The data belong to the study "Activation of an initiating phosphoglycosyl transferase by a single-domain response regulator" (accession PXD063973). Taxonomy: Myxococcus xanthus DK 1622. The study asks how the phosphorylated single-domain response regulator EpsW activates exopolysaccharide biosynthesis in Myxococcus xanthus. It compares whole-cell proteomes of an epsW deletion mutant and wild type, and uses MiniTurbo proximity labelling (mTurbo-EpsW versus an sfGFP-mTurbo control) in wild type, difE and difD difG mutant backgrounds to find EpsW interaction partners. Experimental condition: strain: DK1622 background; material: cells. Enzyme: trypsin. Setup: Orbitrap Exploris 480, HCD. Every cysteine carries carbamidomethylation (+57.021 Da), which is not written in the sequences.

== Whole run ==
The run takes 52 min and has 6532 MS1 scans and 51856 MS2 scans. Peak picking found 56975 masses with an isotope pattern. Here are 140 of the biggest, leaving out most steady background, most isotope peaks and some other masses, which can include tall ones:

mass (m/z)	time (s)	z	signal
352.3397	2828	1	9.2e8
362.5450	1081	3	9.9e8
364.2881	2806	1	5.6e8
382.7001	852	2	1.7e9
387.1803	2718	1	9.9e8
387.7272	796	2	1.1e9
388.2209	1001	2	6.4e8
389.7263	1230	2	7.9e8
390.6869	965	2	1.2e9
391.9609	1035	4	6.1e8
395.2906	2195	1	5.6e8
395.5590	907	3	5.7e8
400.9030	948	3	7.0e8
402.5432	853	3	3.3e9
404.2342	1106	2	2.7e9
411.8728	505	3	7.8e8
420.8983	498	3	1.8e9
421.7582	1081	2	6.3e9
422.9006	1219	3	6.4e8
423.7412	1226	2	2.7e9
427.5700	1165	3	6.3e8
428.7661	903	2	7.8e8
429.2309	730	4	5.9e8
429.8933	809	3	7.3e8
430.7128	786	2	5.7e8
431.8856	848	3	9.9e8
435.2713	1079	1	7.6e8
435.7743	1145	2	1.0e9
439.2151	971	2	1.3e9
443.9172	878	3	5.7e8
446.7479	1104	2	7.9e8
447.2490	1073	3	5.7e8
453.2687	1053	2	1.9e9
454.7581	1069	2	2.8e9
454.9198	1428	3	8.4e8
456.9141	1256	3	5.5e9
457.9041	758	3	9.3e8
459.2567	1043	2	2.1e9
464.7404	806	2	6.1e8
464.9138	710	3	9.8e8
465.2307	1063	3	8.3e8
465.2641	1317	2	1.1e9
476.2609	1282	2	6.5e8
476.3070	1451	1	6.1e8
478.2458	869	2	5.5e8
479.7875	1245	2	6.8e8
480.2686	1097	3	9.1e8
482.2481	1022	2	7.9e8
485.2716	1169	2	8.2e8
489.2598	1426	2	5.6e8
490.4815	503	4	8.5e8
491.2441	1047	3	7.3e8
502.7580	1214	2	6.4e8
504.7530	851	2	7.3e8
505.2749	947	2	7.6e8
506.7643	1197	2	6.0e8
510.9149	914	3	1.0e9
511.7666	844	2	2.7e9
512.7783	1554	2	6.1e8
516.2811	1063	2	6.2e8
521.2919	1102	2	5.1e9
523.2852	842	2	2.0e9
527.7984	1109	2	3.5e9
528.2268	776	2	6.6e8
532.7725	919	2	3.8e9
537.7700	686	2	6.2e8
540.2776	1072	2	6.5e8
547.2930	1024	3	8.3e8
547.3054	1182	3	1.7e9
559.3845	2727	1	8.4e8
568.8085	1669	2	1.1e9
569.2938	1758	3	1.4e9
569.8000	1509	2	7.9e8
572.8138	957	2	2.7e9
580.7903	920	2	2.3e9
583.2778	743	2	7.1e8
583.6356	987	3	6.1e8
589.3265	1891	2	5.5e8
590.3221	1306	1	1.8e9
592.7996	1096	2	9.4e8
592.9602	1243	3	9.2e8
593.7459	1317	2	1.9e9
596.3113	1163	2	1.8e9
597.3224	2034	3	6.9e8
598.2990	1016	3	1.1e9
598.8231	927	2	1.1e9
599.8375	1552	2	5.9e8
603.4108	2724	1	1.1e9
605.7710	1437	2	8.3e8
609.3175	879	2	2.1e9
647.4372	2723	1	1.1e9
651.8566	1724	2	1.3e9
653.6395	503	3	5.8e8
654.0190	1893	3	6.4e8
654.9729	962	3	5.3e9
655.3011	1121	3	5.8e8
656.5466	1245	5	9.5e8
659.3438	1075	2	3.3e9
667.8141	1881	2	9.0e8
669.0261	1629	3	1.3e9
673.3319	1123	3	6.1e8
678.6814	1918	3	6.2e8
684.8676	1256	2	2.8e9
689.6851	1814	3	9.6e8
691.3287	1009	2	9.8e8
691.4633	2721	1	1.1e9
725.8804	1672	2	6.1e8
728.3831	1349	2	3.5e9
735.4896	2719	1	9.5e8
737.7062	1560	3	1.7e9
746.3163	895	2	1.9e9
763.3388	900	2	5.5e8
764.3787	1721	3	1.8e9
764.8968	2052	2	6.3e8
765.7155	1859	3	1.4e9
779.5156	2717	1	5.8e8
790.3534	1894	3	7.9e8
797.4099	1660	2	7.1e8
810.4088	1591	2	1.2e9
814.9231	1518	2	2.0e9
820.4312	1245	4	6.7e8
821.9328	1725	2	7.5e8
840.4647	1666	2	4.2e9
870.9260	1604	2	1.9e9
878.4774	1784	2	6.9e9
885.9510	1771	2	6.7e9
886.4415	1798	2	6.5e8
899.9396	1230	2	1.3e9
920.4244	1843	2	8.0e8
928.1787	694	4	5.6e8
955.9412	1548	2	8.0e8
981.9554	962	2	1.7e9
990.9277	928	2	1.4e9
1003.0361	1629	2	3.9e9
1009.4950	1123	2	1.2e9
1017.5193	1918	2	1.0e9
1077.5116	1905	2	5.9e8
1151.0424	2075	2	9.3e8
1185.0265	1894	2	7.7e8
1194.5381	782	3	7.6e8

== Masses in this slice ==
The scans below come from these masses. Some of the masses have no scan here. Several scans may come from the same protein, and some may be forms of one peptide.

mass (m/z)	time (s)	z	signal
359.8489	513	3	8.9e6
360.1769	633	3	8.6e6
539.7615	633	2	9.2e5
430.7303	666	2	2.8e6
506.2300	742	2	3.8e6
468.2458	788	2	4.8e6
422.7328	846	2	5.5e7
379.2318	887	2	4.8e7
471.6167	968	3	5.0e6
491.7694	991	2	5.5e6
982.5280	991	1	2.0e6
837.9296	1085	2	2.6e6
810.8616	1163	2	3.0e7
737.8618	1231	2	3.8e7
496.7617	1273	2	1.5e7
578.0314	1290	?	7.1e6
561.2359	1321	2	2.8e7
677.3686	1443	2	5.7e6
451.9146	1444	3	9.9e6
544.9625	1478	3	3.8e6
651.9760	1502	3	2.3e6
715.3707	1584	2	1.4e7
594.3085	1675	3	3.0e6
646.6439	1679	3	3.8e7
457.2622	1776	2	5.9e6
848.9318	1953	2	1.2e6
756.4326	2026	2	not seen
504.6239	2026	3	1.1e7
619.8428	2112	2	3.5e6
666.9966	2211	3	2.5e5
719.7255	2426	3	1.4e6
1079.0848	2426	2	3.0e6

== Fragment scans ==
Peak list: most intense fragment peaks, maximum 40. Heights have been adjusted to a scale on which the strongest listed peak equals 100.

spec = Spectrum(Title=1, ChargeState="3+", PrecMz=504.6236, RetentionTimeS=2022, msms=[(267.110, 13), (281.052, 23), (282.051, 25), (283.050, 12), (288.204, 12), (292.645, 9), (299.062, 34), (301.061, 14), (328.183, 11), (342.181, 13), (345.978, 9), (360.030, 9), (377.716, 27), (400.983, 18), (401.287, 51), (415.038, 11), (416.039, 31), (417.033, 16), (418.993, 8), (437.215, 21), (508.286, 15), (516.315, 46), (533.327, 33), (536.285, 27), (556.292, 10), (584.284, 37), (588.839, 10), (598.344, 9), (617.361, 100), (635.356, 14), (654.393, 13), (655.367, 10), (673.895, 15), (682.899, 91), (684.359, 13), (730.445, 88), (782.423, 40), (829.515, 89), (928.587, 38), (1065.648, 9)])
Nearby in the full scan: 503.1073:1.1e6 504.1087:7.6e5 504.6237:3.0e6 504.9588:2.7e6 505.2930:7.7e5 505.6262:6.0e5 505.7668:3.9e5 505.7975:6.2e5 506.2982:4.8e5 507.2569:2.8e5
Ions assigned:
* 288.204 = y2+ +IR
* 401.287 = y3+ +L
* 516.315 = y4+ +D
* 617.361 = y5+ +T
* 730.445 = y6+ +L
* 829.515 = y7+ +V
* 928.587 = y8+ +V
* 1065.648 = y9+ +H
* 533.327 = y9++
* 654.393 = y11++ +LE
* 682.899 = y12++ +G
* 584.284 = b5+
* 292.645 = b5++
* 342.181 = b6++ +V
* 782.423 = b7+ +V
* 556.292 = b10++ +LTD
* 588.839 = y10-H2O++
* 673.895 = y12-H2O++
* 267.110 = internal EH
* 437.215 = internal GLEH
Peptide: FGLEHVVLTDLIR
Estimated confidence: confident

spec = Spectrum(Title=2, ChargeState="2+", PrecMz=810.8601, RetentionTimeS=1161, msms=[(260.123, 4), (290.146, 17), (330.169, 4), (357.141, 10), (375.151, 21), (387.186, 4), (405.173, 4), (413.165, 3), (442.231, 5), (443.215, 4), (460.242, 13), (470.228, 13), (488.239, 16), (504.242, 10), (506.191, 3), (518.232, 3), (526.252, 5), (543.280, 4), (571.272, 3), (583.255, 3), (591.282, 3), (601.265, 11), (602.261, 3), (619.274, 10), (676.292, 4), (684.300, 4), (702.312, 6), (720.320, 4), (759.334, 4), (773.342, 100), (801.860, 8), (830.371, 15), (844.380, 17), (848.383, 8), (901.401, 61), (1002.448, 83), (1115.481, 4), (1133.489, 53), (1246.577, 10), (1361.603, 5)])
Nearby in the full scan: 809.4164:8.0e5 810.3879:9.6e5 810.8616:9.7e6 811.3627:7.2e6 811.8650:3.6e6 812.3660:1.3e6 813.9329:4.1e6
Ions assigned:
* 290.146 = y2+ +DR
* 405.173 = y3+ +D
* 504.242 = y4+ +V
* 676.292 = y6+ +GD
* 773.342 = y7+ +P
* 844.380 = y8+ +A
* 901.401 = y9+ +G
* 1133.489 = y11+ +MT
* 1246.577 = y12+ +L
* 1361.603 = y13+ +D
* 260.123 = b3+ +TGT
* 375.151 = b4+ +D
* 488.239 = b5+ +L
* 619.274 = b6+ +M
* 720.320 = b7+ +T
* 848.383 = b9+ +GA
* 1002.448 = b11+ +PG
* 1115.481 = y11-H2O+
* 357.141 = b4-H2O+
* 470.228 = b5-H2O+
* 601.265 = b6-H2O+
* 702.312 = b7-H2O+
* 759.334 = b8-H2O+
* 830.371 = b9-H2O+
* 460.242 = a5+
* 591.282 = a6+
* 801.860 = p-H2O++
* 330.169 = internal TDL
* 387.186 = internal GTDL
Peptide: TGTDLMTGAPGDVDDR
Estimated confidence: confident

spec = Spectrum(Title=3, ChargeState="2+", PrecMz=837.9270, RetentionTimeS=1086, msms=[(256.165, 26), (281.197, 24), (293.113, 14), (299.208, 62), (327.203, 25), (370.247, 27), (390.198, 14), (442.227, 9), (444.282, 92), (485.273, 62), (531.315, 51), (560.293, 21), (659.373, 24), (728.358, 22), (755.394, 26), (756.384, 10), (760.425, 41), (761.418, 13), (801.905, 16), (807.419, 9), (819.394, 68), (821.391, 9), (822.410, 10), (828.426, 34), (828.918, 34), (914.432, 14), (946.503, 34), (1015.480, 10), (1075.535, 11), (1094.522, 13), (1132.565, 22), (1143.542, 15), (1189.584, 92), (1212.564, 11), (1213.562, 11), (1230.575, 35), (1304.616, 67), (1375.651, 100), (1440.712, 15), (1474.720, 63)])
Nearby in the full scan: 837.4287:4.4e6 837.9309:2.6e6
Ions assigned:
* 444.282 = y4+
* 531.315 = y5+ +S
* 659.373 = y6+ +Q
* 760.425 = y7+ +T
* 946.503 = y8+ +W
* 1075.535 = y9+ +E
* 1132.565 = y10+ +G
* 1189.584 = y11+ +G
* 1304.616 = y12+ +D
* 1375.651 = y13+ +A
* 1474.720 = y14+ +V
* 801.905 = y15++ +K
* 299.208 = b3+ +AKV
* 370.247 = b4+ +A
* 485.273 = b5+ +D
* 728.358 = b8+ +GGE
* 914.432 = b9+ +W
* 1015.480 = b10+ +T
* 1143.542 = b11+ +Q
* 1230.575 = b12+ +S
* 1440.712 = b14+ +PL
* 281.197 = b3-H2O+
* 1212.564 = b12-H2O+
* 1213.562 = b12-NH3+
* 828.426 = p-H2O++
* 828.918 = p-NH3++
Peptide: AKVADGGEWTQSPLSK isolated at M+1
Estimated confidence: confident

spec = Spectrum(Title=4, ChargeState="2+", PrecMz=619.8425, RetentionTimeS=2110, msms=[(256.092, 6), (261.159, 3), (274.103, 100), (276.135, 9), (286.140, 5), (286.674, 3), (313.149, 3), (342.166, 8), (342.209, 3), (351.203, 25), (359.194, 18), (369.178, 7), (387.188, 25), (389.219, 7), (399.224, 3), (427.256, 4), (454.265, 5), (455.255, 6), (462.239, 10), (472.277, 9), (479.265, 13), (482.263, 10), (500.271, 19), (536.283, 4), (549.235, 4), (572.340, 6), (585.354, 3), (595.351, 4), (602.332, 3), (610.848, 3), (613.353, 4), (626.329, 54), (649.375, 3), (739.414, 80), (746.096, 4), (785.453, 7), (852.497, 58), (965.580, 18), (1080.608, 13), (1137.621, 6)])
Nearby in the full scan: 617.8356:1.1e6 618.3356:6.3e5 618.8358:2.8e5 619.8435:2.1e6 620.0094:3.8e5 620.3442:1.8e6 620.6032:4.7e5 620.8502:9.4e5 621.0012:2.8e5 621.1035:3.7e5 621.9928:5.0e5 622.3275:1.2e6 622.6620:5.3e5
Ions assigned:
* 351.203 = y3+ +FGK
* 479.265 = y4+ +Q
* 626.329 = y5+ +F
* 739.414 = y6+ +L
* 852.497 = y7+ +L
* 965.580 = y8+ +L
* 1080.608 = y9+ +D
* 1137.621 = y10+ +G
* 274.103 = b3+ +TGD
* 387.188 = b4+ +L
* 500.271 = b5+ +L
* 613.353 = b6+ +L
* 462.239 = y4-NH3+
* 256.092 = b3-H2O+
* 369.178 = b4-H2O+
* 482.263 = b5-H2O+
* 595.351 = b6-H2O+
* 359.194 = a4+
* 472.277 = a5+
* 261.159 = internal LF
* 276.135 = internal FQ
* 286.140 = internal GDL
* 389.219 = internal LFQ
* 399.224 = internal GDLL
* 536.283 = internal LFQF
Peptide: TGDLLLFQFGK
Estimated confidence: confident

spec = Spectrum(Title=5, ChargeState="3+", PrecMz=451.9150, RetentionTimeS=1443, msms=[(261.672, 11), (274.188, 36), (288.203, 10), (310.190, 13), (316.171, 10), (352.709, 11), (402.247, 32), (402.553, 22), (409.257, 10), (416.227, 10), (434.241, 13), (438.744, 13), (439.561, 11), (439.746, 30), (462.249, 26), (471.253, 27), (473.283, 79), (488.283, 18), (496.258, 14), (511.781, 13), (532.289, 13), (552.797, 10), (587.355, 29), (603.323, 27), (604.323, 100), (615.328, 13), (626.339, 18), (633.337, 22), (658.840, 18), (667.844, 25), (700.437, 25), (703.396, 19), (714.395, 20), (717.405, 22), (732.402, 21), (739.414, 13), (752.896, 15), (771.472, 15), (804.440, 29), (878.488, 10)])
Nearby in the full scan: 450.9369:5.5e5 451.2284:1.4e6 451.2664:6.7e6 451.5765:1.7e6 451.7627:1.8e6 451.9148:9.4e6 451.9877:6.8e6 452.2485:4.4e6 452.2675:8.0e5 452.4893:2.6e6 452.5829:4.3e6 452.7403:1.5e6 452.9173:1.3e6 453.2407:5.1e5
Ions assigned:
* 288.203 = y2+ +LR
* 402.247 = y3+ +N
* 473.283 = y4+ +A
* 604.323 = y5+ +M
* 703.396 = y6+ +V
* 804.440 = y7+ +T
* 471.253 = y8++ +H
* 462.249 = y8-H2O++
* 511.781 = y9-H2O++
* 532.289 = b5-H2O+
* 633.337 = b6-H2O+
* 732.402 = b7-H2O+
Peptide: EALVHTVMANLR
Estimated confidence: confident
Probably mixed in: MALVVDVR [z=2] - y2+ 274.188, b3+ 316.171, y4+ 488.283, y5+ 587.355, y6+ 700.437, y7+ 771.472

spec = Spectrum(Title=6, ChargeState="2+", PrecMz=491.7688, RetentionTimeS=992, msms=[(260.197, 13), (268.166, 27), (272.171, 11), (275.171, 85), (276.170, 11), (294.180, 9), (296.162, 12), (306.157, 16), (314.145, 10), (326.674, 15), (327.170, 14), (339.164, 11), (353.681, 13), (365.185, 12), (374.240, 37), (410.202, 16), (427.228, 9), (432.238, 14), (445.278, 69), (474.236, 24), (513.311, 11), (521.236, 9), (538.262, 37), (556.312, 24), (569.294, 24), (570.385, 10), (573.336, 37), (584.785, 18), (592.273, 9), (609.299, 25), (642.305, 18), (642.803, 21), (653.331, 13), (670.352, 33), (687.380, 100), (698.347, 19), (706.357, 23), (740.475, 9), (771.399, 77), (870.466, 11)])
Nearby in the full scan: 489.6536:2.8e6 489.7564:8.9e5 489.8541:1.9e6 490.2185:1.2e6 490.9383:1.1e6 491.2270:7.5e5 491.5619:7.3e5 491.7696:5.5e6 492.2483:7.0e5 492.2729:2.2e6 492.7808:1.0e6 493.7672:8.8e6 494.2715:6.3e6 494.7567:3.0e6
Ions assigned:
* 275.171 = y3+ +GAK
* 374.240 = y4+ +V
* 445.278 = y5+ +A
* 573.336 = y6+ +Q
* 687.380 = y7+ +N
* 296.162 = b3+ +(-17.03)-QAI
* 410.202 = b4+ +N
* 538.262 = b5+ +Q
* 609.299 = b6+ +A
* 556.312 = y6-NH3+
* 670.352 = y7-NH3+
* 521.236 = b5-NH3+
* 592.273 = b6-NH3+
* 268.166 = a3+
* 314.145 = internal NQA
* 427.228 = internal AINQ
Peptide: (-17.03)-QAINQAVGAK
Estimated confidence: confident

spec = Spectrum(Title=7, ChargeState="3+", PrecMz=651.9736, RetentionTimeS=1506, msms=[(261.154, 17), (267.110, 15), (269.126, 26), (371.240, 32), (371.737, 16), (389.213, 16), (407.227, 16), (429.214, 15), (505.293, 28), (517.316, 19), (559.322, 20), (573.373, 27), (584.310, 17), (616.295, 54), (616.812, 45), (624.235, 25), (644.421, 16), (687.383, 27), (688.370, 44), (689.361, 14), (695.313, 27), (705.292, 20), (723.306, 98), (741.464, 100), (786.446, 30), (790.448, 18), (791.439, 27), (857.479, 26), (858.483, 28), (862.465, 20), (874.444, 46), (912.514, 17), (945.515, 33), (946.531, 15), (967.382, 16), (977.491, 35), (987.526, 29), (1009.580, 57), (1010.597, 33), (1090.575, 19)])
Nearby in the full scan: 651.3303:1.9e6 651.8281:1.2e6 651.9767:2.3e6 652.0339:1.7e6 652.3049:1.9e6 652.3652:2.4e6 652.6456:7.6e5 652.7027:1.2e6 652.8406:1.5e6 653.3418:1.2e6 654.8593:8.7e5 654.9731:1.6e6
Ions assigned:
* 261.154 = y2+ +NK
* 389.213 = y3+ +Q
* 559.322 = y5+ +AV
* 688.370 = y6+ +E
* 874.444 = y7+ +W
* 987.526 = y8+ +I
* 267.110 = b2+ +EH
* 624.235 = b7+
* 723.306 = b8+ +V
* 967.382 = b10+ +PM(+15.99)
* 429.214 = y7-NH3++
* 705.292 = b8-H2O+
* 695.313 = a8+
Peptide: EHGEGGGVPM(+15.99)IWEAVQNK
Estimated confidence: confident

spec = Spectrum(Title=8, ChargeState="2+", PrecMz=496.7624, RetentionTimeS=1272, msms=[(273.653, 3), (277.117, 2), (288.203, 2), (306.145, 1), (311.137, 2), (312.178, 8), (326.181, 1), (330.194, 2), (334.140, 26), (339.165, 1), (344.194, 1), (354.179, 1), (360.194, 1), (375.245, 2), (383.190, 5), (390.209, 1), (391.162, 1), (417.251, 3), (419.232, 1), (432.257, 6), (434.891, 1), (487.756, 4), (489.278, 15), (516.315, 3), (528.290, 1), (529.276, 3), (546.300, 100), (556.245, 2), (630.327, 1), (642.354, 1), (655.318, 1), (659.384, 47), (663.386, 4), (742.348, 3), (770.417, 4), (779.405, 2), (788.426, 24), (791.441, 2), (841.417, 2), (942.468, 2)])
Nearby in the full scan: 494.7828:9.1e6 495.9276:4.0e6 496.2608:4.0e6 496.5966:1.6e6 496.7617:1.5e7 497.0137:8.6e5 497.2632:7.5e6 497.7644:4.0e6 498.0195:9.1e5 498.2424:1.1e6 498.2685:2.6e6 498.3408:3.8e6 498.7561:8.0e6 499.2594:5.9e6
Ions assigned:
* 288.203 = y2+ +IR
* 432.257 = y4+ +GS
* 489.278 = y5+ +G
* 546.300 = y6+ +G
* 273.653 = y6++
* 659.384 = y7+ +I
* 330.194 = y7++
* 788.426 = y8+ +E
* 334.140 = b3+ +GFE
* 528.290 = y6-H2O+
* 529.276 = y6-NH3+
* 642.354 = y7-NH3+
* 770.417 = y8-H2O+
* 306.145 = a3+
* 487.756 = p-H2O++
* 277.117 = internal FE
Peptide: GFEIGGGSIR
Estimated confidence: confident

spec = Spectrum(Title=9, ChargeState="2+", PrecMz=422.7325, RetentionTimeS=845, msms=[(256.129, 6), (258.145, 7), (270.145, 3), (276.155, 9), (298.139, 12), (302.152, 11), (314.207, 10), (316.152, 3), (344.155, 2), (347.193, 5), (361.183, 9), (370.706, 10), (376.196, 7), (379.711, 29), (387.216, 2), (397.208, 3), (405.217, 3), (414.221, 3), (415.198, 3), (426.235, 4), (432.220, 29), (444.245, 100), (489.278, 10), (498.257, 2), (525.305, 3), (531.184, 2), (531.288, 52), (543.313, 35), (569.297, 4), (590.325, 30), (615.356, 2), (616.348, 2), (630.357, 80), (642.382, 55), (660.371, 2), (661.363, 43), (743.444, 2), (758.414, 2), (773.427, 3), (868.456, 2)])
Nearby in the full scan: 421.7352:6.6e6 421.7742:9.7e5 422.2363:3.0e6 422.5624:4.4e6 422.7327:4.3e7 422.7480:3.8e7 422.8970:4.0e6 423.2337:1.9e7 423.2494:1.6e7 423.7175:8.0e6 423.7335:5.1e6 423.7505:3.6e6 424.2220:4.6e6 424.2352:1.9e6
Ions assigned:
* 276.155 = y2+ +EK
* 347.193 = y3+ +A
* 444.245 = y4+ +P
* 543.313 = y5+ +V
* 642.382 = y6+ +V
* 773.427 = y7+ +M
* 387.216 = y7++
* 302.152 = b3+ +AMV
* 258.145 = y2-H2O+
* 426.235 = y4-H2O+
* 525.305 = y5-H2O+
* 414.221 = p-NH3++
* 298.139 = internal PAE
* 397.208 = internal VPAE
Peptide: AMVVPAEK
Estimated confidence: confident
Probably mixed in: TLVVAGER [z=2] - b3+ 314.207, y3+ 361.183, y4+ 432.220, y5+ 531.288, y6+ 630.357, y7+ 743.444

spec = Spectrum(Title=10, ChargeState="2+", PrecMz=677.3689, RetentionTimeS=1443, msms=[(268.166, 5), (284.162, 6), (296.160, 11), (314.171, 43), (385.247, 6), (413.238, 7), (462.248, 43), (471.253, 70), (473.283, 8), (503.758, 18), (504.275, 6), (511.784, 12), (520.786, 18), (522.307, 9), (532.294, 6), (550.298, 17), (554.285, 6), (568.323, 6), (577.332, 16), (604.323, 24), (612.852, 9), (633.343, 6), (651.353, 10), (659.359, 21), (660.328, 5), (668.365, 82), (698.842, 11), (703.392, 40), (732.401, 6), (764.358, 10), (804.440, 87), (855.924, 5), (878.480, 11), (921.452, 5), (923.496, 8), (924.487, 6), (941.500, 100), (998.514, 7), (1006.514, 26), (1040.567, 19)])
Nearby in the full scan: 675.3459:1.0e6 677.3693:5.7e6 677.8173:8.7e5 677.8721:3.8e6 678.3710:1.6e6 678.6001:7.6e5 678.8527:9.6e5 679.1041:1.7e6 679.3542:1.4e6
The same neutral mass as scan 5, at another charge and at about the same time. Recurring here: scan 5's y4+, y5+, y6+, y7+ and y8++.
Ions assigned:
* 473.283 = y4+
* 604.323 = y5+ +M
* 703.392 = y6+ +V
* 804.440 = y7+ +T
* 941.500 = y8+ +H
* 471.253 = y8++
* 1040.567 = y9+ +V
* 520.786 = y9++
* 577.332 = y10++ +L
* 612.852 = y11++ +A
* 314.171 = b3+ +EAL
* 413.238 = b4+ +V
* 550.298 = b5+ +H
* 651.353 = b6+ +T
* 923.496 = y8-H2O+
* 462.248 = y8-H2O++
* 511.784 = y9-H2O++
* 568.323 = y10-H2O++
* 296.160 = b3-H2O+
* 732.401 = b7-H2O+
* 385.247 = a4+
* 522.307 = a5+
* 668.365 = p-H2O++
Peptide: EALVHTVMANLR
Estimated confidence: confident

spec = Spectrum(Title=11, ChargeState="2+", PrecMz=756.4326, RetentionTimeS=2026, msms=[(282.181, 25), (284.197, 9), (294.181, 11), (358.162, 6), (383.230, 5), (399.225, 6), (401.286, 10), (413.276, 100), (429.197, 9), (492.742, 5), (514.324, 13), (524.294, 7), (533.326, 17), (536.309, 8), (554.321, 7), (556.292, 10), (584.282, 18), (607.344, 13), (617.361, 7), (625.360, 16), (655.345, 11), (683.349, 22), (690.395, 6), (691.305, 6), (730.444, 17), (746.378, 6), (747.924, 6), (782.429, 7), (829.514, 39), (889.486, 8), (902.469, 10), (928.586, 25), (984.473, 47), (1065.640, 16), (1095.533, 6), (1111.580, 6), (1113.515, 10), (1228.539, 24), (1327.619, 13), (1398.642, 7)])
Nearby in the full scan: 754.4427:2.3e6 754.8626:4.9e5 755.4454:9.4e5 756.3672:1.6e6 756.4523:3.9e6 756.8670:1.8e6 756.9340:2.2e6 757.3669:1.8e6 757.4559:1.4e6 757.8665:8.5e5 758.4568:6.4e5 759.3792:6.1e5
The same neutral mass as scan 1, at another charge and at about the same time. Recurring here: scan 1's b10++, y3+, y5+, y6+, y7+, y8+, y9+ and y9++.
Ions assigned:
* 401.286 = y3+ +LIR
* 617.361 = y5+ +TD
* 730.444 = y6+ +L
* 829.514 = y7+ +V
* 928.586 = y8+ +V
* 1065.640 = y9+ +H
* 533.326 = y9++
* 584.282 = b5+
* 683.349 = b6+ +V
* 1111.580 = b10+
* 556.292 = b10++
* 747.924 = p-NH3++
* 413.276 = internal VVLT
Peptide: FGLEHVVLTDLIR
Estimated confidence: confident
Probably mixed in: IAVDEPTMMMVFK [z=2] - b3+ 284.197, y2+ 294.181, b4+ 399.225, y8+ 984.473, y9+ 1113.515, y10+ 1228.539, y12+ 1398.642

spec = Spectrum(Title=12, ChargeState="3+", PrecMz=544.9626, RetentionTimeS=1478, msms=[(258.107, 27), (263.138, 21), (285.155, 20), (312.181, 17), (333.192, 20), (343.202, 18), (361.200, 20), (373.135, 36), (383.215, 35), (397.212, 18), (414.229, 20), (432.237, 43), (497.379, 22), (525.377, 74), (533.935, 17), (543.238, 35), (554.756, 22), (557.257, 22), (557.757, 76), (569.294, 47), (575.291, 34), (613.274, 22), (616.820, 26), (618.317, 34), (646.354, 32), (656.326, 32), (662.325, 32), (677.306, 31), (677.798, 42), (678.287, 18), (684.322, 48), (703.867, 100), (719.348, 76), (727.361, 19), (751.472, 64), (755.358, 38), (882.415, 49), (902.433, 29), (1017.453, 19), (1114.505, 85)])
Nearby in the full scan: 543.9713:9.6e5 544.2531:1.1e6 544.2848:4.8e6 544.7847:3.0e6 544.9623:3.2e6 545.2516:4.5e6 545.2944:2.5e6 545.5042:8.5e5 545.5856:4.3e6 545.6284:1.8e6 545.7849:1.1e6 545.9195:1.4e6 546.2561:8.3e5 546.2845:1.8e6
Ions assigned:
* 333.192 = y2+ +WK
* 575.291 = y5+ +GGQ
* 662.325 = y6+ +S
* 719.348 = y7+ +G
* 882.415 = y8+ +Y
* 554.756 = y10++ +PE
* 525.377 = b5+
* 751.472 = b7+ +PE
* 497.379 = a5+
Peptide: KLGLIPEYGSGGQWK
Estimated confidence: probable
Probably mixed in: YVQEPDFADWAHR [z=3] - b2+ 263.138, y2+ 312.181, y3+ 383.215, y4+ 569.294, y5+ 684.322, y6+ 755.358, y7+ 902.433, y8+ 1017.453, y9+ 1114.505

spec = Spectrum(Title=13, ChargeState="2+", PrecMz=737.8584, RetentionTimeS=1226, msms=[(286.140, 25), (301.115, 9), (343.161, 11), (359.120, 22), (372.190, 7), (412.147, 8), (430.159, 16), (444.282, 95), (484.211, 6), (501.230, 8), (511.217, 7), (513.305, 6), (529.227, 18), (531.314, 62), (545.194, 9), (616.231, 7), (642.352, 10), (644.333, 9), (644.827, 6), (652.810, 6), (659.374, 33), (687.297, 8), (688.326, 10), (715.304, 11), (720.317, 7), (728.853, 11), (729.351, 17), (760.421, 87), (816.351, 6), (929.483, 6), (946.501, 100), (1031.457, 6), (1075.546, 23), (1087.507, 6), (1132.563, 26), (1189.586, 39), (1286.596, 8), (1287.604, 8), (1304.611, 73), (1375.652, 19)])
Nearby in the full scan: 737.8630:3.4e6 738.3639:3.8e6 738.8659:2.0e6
Ions assigned:
* 444.282 = y4+
* 531.314 = y5+ +S
* 659.374 = y6+ +Q
* 760.421 = y7+ +T
* 946.501 = y8+ +W
* 1075.546 = y9+ +E
* 1132.563 = y10+ +G
* 1189.586 = y11+ +G
* 1304.611 = y12+ +D
* 652.810 = y12++
* 1375.652 = y13+ +A
* 688.326 = y13++
* 286.140 = b3+ +VAD
* 343.161 = b4+ +G
* 529.227 = b6+ +GE
* 715.304 = b7+ +W
* 816.351 = b8+ +T
* 513.305 = y5-H2O+
* 642.352 = y6-NH3+
* 1286.596 = y12-H2O+
* 511.217 = b6-H2O+
* 501.230 = a6+
* 728.853 = p-H2O++
* 729.351 = p-NH3++
* 301.115 = internal ADGG
* 359.120 = internal DGGE
* 1287.604 = y12-H2O+ 13C
Peptide: VADGGEWTQSPLSK
Estimated confidence: probable

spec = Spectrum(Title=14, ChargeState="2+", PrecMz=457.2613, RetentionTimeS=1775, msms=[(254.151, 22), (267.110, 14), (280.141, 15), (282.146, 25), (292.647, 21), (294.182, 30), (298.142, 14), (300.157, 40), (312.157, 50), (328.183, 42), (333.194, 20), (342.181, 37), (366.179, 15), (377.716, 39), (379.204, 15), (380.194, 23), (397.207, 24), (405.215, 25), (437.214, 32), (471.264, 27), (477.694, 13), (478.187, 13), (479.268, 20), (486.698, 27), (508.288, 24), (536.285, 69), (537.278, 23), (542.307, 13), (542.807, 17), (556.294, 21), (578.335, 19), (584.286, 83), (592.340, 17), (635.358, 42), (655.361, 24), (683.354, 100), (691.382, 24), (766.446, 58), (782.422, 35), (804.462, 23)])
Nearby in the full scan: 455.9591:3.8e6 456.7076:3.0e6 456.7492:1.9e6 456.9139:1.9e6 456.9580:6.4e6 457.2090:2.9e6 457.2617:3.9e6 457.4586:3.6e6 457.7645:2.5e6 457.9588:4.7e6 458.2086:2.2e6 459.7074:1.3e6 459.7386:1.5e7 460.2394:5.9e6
Against scan 1, this peptide measures about 598.34 Da lighter. Shared peaks include that scan's b5+, b5++, b6++ and b7+.
Ions assigned:
* 766.446 = y7+
* 584.286 = b5+
* 292.647 = b5++
* 683.354 = b6+ +V
* 342.181 = b6++
* 782.422 = b7+ +V
* 578.335 = y5-H2O+
* 556.294 = a5+
* 655.361 = a6+
* 282.146 = internal GLE-H2O
* 300.157 = internal GLE
* 366.179 = internal EHV
* 380.194 = internal LEH
* 437.214 = internal GLEH
Peptide: FGLEHVVL
Estimated confidence: probable

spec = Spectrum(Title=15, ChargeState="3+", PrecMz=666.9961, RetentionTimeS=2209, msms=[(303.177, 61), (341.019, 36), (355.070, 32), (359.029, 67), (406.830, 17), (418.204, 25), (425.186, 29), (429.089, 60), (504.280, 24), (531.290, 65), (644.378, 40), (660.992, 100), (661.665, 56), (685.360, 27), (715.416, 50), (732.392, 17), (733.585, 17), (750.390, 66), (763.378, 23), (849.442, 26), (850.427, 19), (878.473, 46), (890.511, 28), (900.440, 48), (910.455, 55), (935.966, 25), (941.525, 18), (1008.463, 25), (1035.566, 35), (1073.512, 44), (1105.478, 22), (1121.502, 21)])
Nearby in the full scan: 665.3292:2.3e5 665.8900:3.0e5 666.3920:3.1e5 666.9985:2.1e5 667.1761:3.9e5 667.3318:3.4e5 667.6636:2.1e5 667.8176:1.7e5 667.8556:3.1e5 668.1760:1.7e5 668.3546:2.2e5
Ions assigned:
* 303.177 = y3+ +GAR
* 418.204 = y4+ +D
* 531.290 = y5+ +L
* 644.378 = y6+ +I
* 715.416 = y7+ +A
* 878.473 = y8+ +Y
* 900.440 = y17++
* 935.966 = y18++ +A
* 1121.502 = b11+
* 660.992 = p-H2O+++
Peptide: QATEEAPTSALYAILDGAR with a sodium ion in place of a proton (+21.982 Da) (unlocalised)
Estimated confidence: possible

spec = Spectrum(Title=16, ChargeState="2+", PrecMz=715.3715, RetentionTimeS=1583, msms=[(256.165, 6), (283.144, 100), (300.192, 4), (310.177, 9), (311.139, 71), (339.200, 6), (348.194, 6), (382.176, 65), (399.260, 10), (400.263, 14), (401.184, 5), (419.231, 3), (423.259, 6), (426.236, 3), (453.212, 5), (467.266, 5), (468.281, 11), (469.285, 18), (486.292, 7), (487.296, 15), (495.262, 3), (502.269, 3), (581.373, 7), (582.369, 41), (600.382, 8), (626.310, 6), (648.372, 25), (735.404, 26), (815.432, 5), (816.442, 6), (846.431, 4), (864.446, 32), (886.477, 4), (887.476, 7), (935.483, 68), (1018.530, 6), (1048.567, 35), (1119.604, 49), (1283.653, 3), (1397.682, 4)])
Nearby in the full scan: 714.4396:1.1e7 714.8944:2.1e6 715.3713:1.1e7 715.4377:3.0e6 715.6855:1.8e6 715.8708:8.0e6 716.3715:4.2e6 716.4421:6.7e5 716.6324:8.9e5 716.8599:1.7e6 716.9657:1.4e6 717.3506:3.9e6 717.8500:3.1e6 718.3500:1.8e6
Ions assigned:
* 310.177 = y2+ +YK
* 423.259 = y3+ +L
* 648.372 = y5+ +PQ
* 735.404 = y6+ +S
* 864.446 = y7+ +E
* 935.483 = y8+ +A
* 1048.567 = y9+ +L
* 1119.604 = y10+ +A
* 311.139 = b2+ +FY
* 382.176 = b3+ +A
* 495.262 = b4+ +L
* 846.431 = y7-H2O+
* 283.144 = a2+
* 467.266 = a4+
* 256.165 = internal ALA
* 339.200 = internal PQL
* 348.194 = internal YAL
* 419.231 = internal YALA
* 426.236 = internal SPQL
* 502.269 = internal PQLY
Peptide: FYALAESPQLYK
Estimated confidence: confident

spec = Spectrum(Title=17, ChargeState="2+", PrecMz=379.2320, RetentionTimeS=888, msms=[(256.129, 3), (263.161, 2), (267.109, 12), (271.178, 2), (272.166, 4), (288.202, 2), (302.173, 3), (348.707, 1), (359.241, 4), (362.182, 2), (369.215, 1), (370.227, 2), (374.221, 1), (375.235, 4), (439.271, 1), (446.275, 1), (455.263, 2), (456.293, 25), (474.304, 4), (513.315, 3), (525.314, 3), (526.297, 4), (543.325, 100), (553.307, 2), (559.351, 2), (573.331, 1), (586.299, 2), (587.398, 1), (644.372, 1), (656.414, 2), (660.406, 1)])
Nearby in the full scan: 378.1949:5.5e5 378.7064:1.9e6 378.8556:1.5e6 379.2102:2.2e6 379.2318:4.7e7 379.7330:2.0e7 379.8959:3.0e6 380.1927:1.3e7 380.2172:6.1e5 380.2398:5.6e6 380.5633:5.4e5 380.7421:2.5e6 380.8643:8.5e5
Ions assigned:
* 288.202 = y2+ +LR
* 359.241 = y3+ +A
* 456.293 = y4+ +P
* 543.325 = y5+ +S
* 272.166 = y5++
* 656.414 = y6+ +I
* 302.173 = b3+ +TIS
* 271.178 = y2-NH3+
* 439.271 = y4-NH3+
* 525.314 = y5-H2O+
* 526.297 = y5-NH3+
* 263.161 = y5-H2O++
* 370.227 = p-H2O++
* 256.129 = internal SPA
* 369.215 = internal ISPA
Peptide: TISPALR
Estimated confidence: probable

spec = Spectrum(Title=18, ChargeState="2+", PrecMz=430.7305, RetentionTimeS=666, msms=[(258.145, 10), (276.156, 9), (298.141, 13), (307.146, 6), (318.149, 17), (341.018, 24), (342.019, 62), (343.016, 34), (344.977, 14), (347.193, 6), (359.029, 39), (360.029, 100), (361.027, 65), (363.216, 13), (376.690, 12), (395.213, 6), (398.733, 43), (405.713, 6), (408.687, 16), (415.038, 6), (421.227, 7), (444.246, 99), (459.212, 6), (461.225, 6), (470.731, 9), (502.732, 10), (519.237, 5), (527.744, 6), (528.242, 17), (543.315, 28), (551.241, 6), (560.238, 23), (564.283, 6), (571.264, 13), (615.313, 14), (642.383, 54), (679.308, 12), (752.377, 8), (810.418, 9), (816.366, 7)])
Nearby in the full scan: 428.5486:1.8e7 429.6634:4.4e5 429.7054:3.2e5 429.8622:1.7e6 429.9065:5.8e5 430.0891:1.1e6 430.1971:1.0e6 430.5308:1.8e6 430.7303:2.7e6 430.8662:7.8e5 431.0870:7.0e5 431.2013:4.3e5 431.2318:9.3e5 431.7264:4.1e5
Compared with scan 9, this peptide measures about 16.00 Da heavier. The peaks in common include that scan's y2+, y3+, y4+, y5+ and y6+. Shifted by that mass, divided by the ion's charge: scan 9's b3+ to 318.149, y7++ to 395.213.
Ions assigned:
* 276.156 = y2+ +EK
* 347.193 = y3+ +A
* 444.246 = y4+ +P
* 543.315 = y5+ +V
* 642.383 = y6+ +V
* 395.213 = y7++ +M(+15.99)
* 318.149 = b3+ +AM(+15.99)V
* 258.145 = y2-H2O+
* 363.216 = y7-CH4SO++
* 398.733 = p-CH4SO++
* 298.141 = internal PAE
Peptide: AM(+15.99)VVPAEK
Estimated confidence: confident

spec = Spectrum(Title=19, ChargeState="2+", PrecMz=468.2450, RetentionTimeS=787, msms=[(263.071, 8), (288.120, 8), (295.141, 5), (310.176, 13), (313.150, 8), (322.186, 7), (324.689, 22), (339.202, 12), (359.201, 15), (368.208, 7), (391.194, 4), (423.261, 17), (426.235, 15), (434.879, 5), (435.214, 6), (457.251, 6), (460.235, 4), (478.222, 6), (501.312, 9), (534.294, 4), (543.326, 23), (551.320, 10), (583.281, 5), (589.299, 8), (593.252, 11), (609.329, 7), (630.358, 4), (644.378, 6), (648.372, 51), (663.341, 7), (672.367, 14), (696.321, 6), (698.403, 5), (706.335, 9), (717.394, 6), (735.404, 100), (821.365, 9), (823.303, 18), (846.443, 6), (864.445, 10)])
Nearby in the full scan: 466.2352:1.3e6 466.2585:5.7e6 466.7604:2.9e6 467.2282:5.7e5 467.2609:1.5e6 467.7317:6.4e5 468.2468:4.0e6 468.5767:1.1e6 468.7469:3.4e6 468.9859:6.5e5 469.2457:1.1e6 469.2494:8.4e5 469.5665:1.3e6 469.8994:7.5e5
Relative to scan 16, the neutral mass is about 494.25 Da lighter. The peaks in common include that scan's y2+, y3+, y5+, y6+ and y7+.
Ions assigned:
* 310.176 = y2+ +YK
* 423.261 = y3+ +L
* 551.320 = y4+ +Q
* 648.372 = y5+ +P
* 324.689 = y5++
* 735.404 = y6+ +S
* 368.208 = y6++
* 864.445 = y7+ +E
* 288.120 = b3+ +AES
* 534.294 = y4-NH3+
* 717.394 = y6-H2O+
* 359.201 = y6-H2O++
* 846.443 = y7-H2O+
* 295.141 = internal SPQ-H2O
* 313.150 = internal SPQ
* 339.202 = internal PQL
* 426.235 = internal SPQL
Peptide: AESPQLYK
Estimated confidence: confident

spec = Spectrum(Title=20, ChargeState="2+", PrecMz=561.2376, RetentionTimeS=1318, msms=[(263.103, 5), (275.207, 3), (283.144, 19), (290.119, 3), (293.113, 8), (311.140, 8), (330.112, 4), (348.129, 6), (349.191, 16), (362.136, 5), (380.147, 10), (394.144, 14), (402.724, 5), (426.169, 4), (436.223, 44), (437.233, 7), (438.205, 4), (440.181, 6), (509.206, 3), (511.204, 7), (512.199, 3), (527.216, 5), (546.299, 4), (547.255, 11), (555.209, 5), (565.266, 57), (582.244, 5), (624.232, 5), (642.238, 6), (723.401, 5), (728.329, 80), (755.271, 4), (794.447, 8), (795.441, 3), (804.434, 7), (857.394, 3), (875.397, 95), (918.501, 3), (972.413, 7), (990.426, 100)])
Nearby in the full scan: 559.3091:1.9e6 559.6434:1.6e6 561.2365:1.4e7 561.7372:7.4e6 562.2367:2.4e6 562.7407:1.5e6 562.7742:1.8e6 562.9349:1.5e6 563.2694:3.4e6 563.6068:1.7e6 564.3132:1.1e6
Ions assigned:
* 349.191 = y3+ +MAK
* 436.223 = y4+ +S
* 565.266 = y5+ +E
* 728.329 = y6+ +Y
* 875.397 = y7+ +F
* 438.205 = y7++
* 990.426 = y8+ +D
* 394.144 = b3+ +MDF
* 547.255 = y5-H2O+
* 857.394 = y7-H2O+
* 972.413 = y8-H2O+
* 755.271 = b6-H2O+
* 263.103 = internal DF
* 283.144 = internal FY-CO
* 290.119 = internal SMA
* 293.113 = internal YE
* 311.140 = internal FY
* 362.136 = internal YES-H2O
* 380.147 = internal YES
* 426.169 = internal DFY
* 440.181 = internal FYE
* 527.216 = internal FYES
* 555.209 = internal DFYE
Peptide: MDFYESMAK
Estimated confidence: confident

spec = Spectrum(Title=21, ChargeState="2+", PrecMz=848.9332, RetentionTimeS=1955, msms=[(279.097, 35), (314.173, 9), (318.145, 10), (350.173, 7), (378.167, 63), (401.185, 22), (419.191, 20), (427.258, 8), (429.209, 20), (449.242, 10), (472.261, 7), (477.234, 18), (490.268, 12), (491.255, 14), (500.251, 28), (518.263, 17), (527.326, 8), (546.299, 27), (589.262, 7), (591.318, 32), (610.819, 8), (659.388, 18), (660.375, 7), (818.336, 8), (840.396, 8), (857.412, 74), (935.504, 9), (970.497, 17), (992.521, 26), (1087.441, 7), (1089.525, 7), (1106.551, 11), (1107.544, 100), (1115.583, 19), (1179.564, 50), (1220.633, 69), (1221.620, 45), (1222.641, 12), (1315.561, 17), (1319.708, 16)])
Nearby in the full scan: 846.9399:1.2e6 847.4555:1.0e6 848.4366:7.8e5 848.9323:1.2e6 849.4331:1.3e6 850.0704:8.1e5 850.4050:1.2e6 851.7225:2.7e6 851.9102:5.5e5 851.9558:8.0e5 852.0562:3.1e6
Ions assigned:
* 546.299 = y6+
* 659.388 = y7+ +I
* 935.504 = y9+ +FE
* 992.521 = y10+ +G
* 1107.544 = y11+ +N(+0.98)
* 1220.633 = y12+ +L
* 610.819 = y12++
* 1319.708 = y13+ +V
* 279.097 = b2+ +YD
* 378.167 = b3+ +V
* 477.234 = b4+ +V
* 1089.525 = y11-H2O+
* 350.173 = a3+
* 449.242 = a4+
* 314.173 = internal DVV
* 427.258 = internal DVVL
Peptide: YDVVLN(+0.98)GFEIGGGSIR
Estimated confidence: confident

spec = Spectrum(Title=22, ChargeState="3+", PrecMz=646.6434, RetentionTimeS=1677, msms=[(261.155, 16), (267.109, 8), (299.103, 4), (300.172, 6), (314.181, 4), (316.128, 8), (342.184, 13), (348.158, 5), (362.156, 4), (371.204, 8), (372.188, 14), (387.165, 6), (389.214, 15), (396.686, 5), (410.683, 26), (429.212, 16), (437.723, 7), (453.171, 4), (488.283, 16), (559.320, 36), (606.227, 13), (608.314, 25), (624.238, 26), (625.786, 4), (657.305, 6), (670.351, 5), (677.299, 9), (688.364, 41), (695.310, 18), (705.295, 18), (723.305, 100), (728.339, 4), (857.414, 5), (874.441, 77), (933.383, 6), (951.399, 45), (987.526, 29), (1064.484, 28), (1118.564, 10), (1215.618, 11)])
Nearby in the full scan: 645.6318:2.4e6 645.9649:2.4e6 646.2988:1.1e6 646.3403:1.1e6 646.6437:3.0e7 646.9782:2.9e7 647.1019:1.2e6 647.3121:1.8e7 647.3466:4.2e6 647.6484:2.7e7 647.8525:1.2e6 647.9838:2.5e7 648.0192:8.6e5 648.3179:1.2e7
Relative to scan 7, this peptide measures about 15.99 Da lighter. Shared peaks include scan 7's b7+, b8+, y2+, y3+, y5+, y6+, y7+ and y8+. Shifted by that mass: scan 7's b10+ to 951.399.
Ions assigned:
* 261.155 = y2+ +NK
* 389.214 = y3+ +Q
* 488.283 = y4+ +V
* 559.320 = y5+ +A
* 688.364 = y6+ +E
* 874.441 = y7+ +W
* 437.723 = y7++
* 987.526 = y8+ +I
* 1118.564 = y9+ +M
* 1215.618 = y10+ +P
* 608.314 = y10++
* 267.109 = b2+ +EH
* 453.171 = b4+ +GE
* 624.238 = b7+ +GGG
* 723.305 = b8+ +V
* 362.156 = b8++
* 410.683 = b9++ +P
* 951.399 = b10+ +M
* 1064.484 = b11+ +I
* 625.786 = b12++ +W
* 371.204 = y3-H2O+
* 372.188 = y3-NH3+
* 670.351 = y6-H2O+
* 857.414 = y7-NH3+
* 429.212 = y7-NH3++
* 606.227 = b7-H2O+
* 705.295 = b8-H2O+
* 933.383 = b10-H2O+
* 695.310 = a8+
* 300.172 = internal IW
* 316.128 = internal WE
* 342.184 = internal PMI
* 387.165 = internal WEA
* 657.305 = internal PMIWE
* 728.339 = internal PMIWEA
Peptide: EHGEGGGVPMIWEAVQNK
Estimated confidence: confident

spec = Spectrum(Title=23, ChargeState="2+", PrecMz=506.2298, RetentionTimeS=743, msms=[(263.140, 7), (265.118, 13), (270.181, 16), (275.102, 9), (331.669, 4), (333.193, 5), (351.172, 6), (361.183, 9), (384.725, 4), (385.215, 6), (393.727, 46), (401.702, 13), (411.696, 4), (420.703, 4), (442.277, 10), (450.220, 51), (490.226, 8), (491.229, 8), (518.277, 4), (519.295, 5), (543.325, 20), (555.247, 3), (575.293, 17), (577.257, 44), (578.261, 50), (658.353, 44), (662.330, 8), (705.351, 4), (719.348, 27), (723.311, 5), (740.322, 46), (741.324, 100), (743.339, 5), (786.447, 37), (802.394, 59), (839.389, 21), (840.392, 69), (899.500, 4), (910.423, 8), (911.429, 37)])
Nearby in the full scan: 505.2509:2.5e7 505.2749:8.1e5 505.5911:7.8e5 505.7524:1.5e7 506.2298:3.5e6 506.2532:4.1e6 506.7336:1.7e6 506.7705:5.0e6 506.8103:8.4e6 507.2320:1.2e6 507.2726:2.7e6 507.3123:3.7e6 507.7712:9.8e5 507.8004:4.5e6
Compared with scan 12, the neutral mass is about 621.42 Da lighter. The peaks in common include that scan's y2+, y5+, y6+ and y7+.
Ions assigned:
* 333.193 = y2+ +WK
* 518.277 = y4+ +GQ
* 575.293 = y5+ +G
* 662.330 = y6+ +S
* 331.669 = y6++
* 719.348 = y7+ +G
* 351.172 = y7-H2O++
* 275.102 = b2-H2O+
* 265.118 = a2+
Peptide: EYGSGGQWK
Estimated confidence: probable

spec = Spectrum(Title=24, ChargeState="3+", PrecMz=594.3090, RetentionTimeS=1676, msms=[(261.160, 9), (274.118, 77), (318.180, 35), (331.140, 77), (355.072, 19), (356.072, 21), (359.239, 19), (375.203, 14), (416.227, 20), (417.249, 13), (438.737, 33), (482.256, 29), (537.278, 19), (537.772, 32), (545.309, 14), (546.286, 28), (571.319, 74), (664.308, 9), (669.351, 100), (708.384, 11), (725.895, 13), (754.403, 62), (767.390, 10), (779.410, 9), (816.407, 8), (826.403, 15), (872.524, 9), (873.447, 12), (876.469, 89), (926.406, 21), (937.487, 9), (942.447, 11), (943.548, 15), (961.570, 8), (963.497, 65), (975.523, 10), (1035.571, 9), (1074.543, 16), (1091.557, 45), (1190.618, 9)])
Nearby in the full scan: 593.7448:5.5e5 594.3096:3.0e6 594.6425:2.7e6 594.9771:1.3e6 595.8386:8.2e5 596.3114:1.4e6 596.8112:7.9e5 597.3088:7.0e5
Ions assigned:
* 359.239 = y3+ +ALR
* 571.319 = y5+ +PD
* 708.384 = y6+ +H
* 779.410 = y7+ +A
* 876.469 = y8+ +P
* 438.737 = y8++
* 963.497 = y9+ +S
* 482.256 = y9++
* 1091.557 = y10+ +Q
* 546.286 = y10++
* 1190.618 = y11+ +V
* 669.351 = y12++ +F
* 725.895 = y13++ +I
* 754.403 = y14++ +G
* 274.118 = b2+ +SW
* 331.140 = b3+ +G
* 1074.543 = y10-NH3+
* 537.278 = y10-H2O++
* 537.772 = y10-NH3++
* 261.160 = internal IF
* 318.180 = internal GIF
* 375.203 = internal FVQ
* 417.249 = internal GIFV
Peptide: SWGIFVQSPAHPDALR
Estimated confidence: confident

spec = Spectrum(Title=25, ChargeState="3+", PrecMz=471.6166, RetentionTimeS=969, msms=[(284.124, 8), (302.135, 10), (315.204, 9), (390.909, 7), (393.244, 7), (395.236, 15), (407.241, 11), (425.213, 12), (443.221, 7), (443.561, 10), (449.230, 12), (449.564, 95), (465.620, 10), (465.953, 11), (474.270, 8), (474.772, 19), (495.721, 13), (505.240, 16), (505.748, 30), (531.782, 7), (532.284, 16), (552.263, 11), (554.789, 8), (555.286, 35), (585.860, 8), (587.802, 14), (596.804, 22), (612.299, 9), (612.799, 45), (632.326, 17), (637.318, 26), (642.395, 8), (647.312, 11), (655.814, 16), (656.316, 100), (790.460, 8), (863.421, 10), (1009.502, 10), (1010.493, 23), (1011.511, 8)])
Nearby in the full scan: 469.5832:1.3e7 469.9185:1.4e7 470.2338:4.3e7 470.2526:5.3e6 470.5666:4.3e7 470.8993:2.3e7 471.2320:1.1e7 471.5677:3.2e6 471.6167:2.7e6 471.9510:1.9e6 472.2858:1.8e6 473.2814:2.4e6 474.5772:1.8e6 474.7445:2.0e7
Ions assigned:
* 315.204 = y3+ +PKA
* 585.860 = y11++
* 390.909 = y11+++
* 642.395 = y12++ +I
* 407.241 = b7-H2O++
* 465.620 = p-H2O+++
* 465.953 = p-H2O+++ 13C
Peptide: EIHVRPVPVAPKA
Estimated confidence: probable

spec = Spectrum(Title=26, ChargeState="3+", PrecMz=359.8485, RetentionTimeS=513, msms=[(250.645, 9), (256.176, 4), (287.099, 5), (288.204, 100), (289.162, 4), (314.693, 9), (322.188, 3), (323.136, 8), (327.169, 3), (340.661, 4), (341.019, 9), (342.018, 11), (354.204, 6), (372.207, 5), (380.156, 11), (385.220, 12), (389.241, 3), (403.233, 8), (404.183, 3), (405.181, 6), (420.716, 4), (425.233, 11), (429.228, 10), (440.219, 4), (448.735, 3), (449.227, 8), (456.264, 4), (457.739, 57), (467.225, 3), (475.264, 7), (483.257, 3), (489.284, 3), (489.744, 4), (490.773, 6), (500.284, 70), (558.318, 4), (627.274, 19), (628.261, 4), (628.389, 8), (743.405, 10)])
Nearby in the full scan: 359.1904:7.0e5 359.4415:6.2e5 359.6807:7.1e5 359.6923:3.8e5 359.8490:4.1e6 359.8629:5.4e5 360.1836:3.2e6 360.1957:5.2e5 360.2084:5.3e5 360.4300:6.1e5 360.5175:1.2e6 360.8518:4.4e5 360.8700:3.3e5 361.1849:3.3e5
Ions assigned:
* 288.204 = y2+ +LR
* 403.233 = y3+ +D
* 500.284 = y4+ +P
* 250.645 = y4++
* 314.693 = y5++ +K
* 743.405 = y6+ +D
* 372.207 = y6++
* 429.228 = y7++ +N
* 457.739 = y8++ +G
* 385.220 = y3-H2O+
* 483.257 = y4-NH3+
* 420.716 = y7-NH3++
* 448.735 = y8-H2O++
* 449.227 = y8-NH3++
* 287.099 = internal GND
Peptide: YGNDKPDLR
Estimated confidence: confident

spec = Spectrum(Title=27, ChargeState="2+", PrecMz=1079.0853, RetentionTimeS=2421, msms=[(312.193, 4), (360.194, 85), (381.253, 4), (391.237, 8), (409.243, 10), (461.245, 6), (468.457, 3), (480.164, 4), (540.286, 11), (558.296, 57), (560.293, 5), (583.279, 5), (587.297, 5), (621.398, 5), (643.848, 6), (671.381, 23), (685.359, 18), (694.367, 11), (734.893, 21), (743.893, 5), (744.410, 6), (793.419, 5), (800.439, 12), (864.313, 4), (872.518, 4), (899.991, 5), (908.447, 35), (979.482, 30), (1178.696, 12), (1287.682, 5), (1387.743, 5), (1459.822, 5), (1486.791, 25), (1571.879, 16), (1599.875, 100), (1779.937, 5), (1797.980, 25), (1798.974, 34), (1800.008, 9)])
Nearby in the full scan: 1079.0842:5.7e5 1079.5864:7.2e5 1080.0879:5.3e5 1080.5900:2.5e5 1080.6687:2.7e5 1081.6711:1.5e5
Ions assigned:
* 360.194 = y3+ +PLM
* 461.245 = y4+ +T
* 558.296 = y5+ +P
* 671.381 = y6+ +L
* 1178.696 = y11+
* 583.279 = b5+
* 793.419 = b7+ +PL
* 908.447 = b8+ +D
* 979.482 = b9+ +A
* 587.297 = b11++ +PP
* 643.848 = b12++ +L
* 1387.743 = b13+ +T
* 694.367 = b13++
* 1486.791 = b14+ +V
* 743.893 = b14++
* 1599.875 = b15+ +L
* 800.439 = b15++
* 1797.980 = b17+ +PT
* 540.286 = y5-H2O+
* 1459.822 = y14-H2O+
* 685.359 = b13-H2O++
* 734.893 = b14-H2O++
* 1779.937 = b17-H2O+
* 1571.879 = a15+
* 312.193 = internal PLT
* 409.243 = internal PPLT
* 621.398 = internal PPLTVL
* 1798.974 = b17+ 13C
Peptide: RPEEAPLDAPPLTVLPTPLM
Estimated confidence: confident

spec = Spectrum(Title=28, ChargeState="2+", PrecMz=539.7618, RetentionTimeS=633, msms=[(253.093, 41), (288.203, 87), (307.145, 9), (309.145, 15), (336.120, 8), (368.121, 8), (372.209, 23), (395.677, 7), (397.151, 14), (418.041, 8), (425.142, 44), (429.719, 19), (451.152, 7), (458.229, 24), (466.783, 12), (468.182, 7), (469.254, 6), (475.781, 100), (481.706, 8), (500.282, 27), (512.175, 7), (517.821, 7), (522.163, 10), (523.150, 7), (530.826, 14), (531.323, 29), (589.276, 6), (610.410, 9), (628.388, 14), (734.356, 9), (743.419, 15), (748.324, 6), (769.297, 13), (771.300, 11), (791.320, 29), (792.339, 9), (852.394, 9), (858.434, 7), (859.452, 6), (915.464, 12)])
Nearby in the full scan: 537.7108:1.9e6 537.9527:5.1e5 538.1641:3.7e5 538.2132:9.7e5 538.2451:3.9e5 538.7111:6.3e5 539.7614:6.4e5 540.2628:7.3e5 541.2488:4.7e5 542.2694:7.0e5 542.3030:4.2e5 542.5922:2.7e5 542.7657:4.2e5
Relative to scan 26, the neutral mass is about 0.99 Da heavier. The peaks in common include that scan's y2+, y4+, y6+ and y6++. Moved by the same mass, divided by the ion's charge: scan 26's y7++ to 429.719, y8++ to 458.229.
Ions assigned:
* 288.203 = y2+ +LR
* 500.282 = y4+ +PD
* 628.388 = y5+ +K
* 743.419 = y6+ +D
* 372.209 = y6++
* 858.434 = y7+ +N(+0.98)
* 429.719 = y7++
* 915.464 = y8+ +G
* 458.229 = y8++
* 336.120 = b3+ +YGN(+0.98)
* 451.152 = b4+ +D
* 791.320 = b7+ +KPD
Peptide: YGN(+0.98)DKPDLR
Estimated confidence: confident

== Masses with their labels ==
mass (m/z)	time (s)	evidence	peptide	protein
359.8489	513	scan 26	YGNDKPDLR	aspS
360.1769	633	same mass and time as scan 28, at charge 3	YGN(+0.98)DKPDLR	aspS
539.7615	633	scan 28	YGN(+0.98)DKPDLR	aspS
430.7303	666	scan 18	AM(+15.99)VVPAEK	aspS
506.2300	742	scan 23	EYGSGGQWK	aspS
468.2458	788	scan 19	AESPQLYK	aspS
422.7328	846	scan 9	AMVVPAEK	aspS
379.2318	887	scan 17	TISPALR	aspS
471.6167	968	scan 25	EIHVRPVPVAPKA	aspS
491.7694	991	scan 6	(-17.03)-QAINQAVGAK	aspS
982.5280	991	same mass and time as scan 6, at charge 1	(-17.03)-QAINQAVGAK	aspS
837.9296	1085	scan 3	AKVADGGEWTQSPLSK isolated at M+1	aspS
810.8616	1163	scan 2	TGTDLMTGAPGDVDDR	aspS
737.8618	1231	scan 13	VADGGEWTQSPLSK	aspS
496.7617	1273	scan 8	GFEIGGGSIR	aspS
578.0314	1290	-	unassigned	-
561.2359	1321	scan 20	MDFYESMAK	aspS
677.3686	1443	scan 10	EALVHTVMANLR	aspS
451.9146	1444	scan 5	EALVHTVMANLR	aspS
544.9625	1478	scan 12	KLGLIPEYGSGGQWK	aspS
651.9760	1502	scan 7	EHGEGGGVPM(+15.99)IWEAVQNK	aspS
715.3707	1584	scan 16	FYALAESPQLYK	aspS
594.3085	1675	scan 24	SWGIFVQSPAHPDALR	DUF4123 domain-containing protein (Q1D4S9)
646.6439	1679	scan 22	EHGEGGGVPMIWEAVQNK	aspS
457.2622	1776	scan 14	FGLEHVVL	aspS
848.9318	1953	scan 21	YDVVLN(+0.98)GFEIGGGSIR	aspS
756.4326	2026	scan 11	FGLEHVVLTDLIR	aspS
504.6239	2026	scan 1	FGLEHVVLTDLIR	aspS
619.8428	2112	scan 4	TGDLLLFQFGK	aspS
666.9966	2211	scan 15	QATEEAPTSALYAILDGAR and a sodium ion in place of a proton (+21.982 Da), position not fixed by the fragments (only a guess)	DUF4123 domain-containing protein (Q1D4S9), if the peptide is right
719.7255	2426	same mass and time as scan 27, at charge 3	RPEEAPLDAPPLTVLPTPLM	DUF4123 domain-containing protein (Q1D4S9)
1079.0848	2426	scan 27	RPEEAPLDAPPLTVLPTPLM	DUF4123 domain-containing protein (Q1D4S9)

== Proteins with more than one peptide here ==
- Scans 1, 2, 3, 4, 5, 6, 7, 8, 9, 10, 11, 12, 13, 14, 16, 17, 18, 19, 20, 21, 22, 23, 25, 26 and 28: 20 peptides of Aspartate--tRNA(Asp/Asn) ligase (aspS, Q1D3C3). These scans cover residues 197-208, 281-329, 334-341, 366-421, 427-441, 490-505, 575-590 and 594-606 of its 606 residues.
- Scans 24 and 27: 2 peptides of DUF4123 domain-containing protein (MXAN_4169, Q1D4S9). These scans cover residues 76-91 and 156-175 of its 175 residues. Scan 15 may belong here too.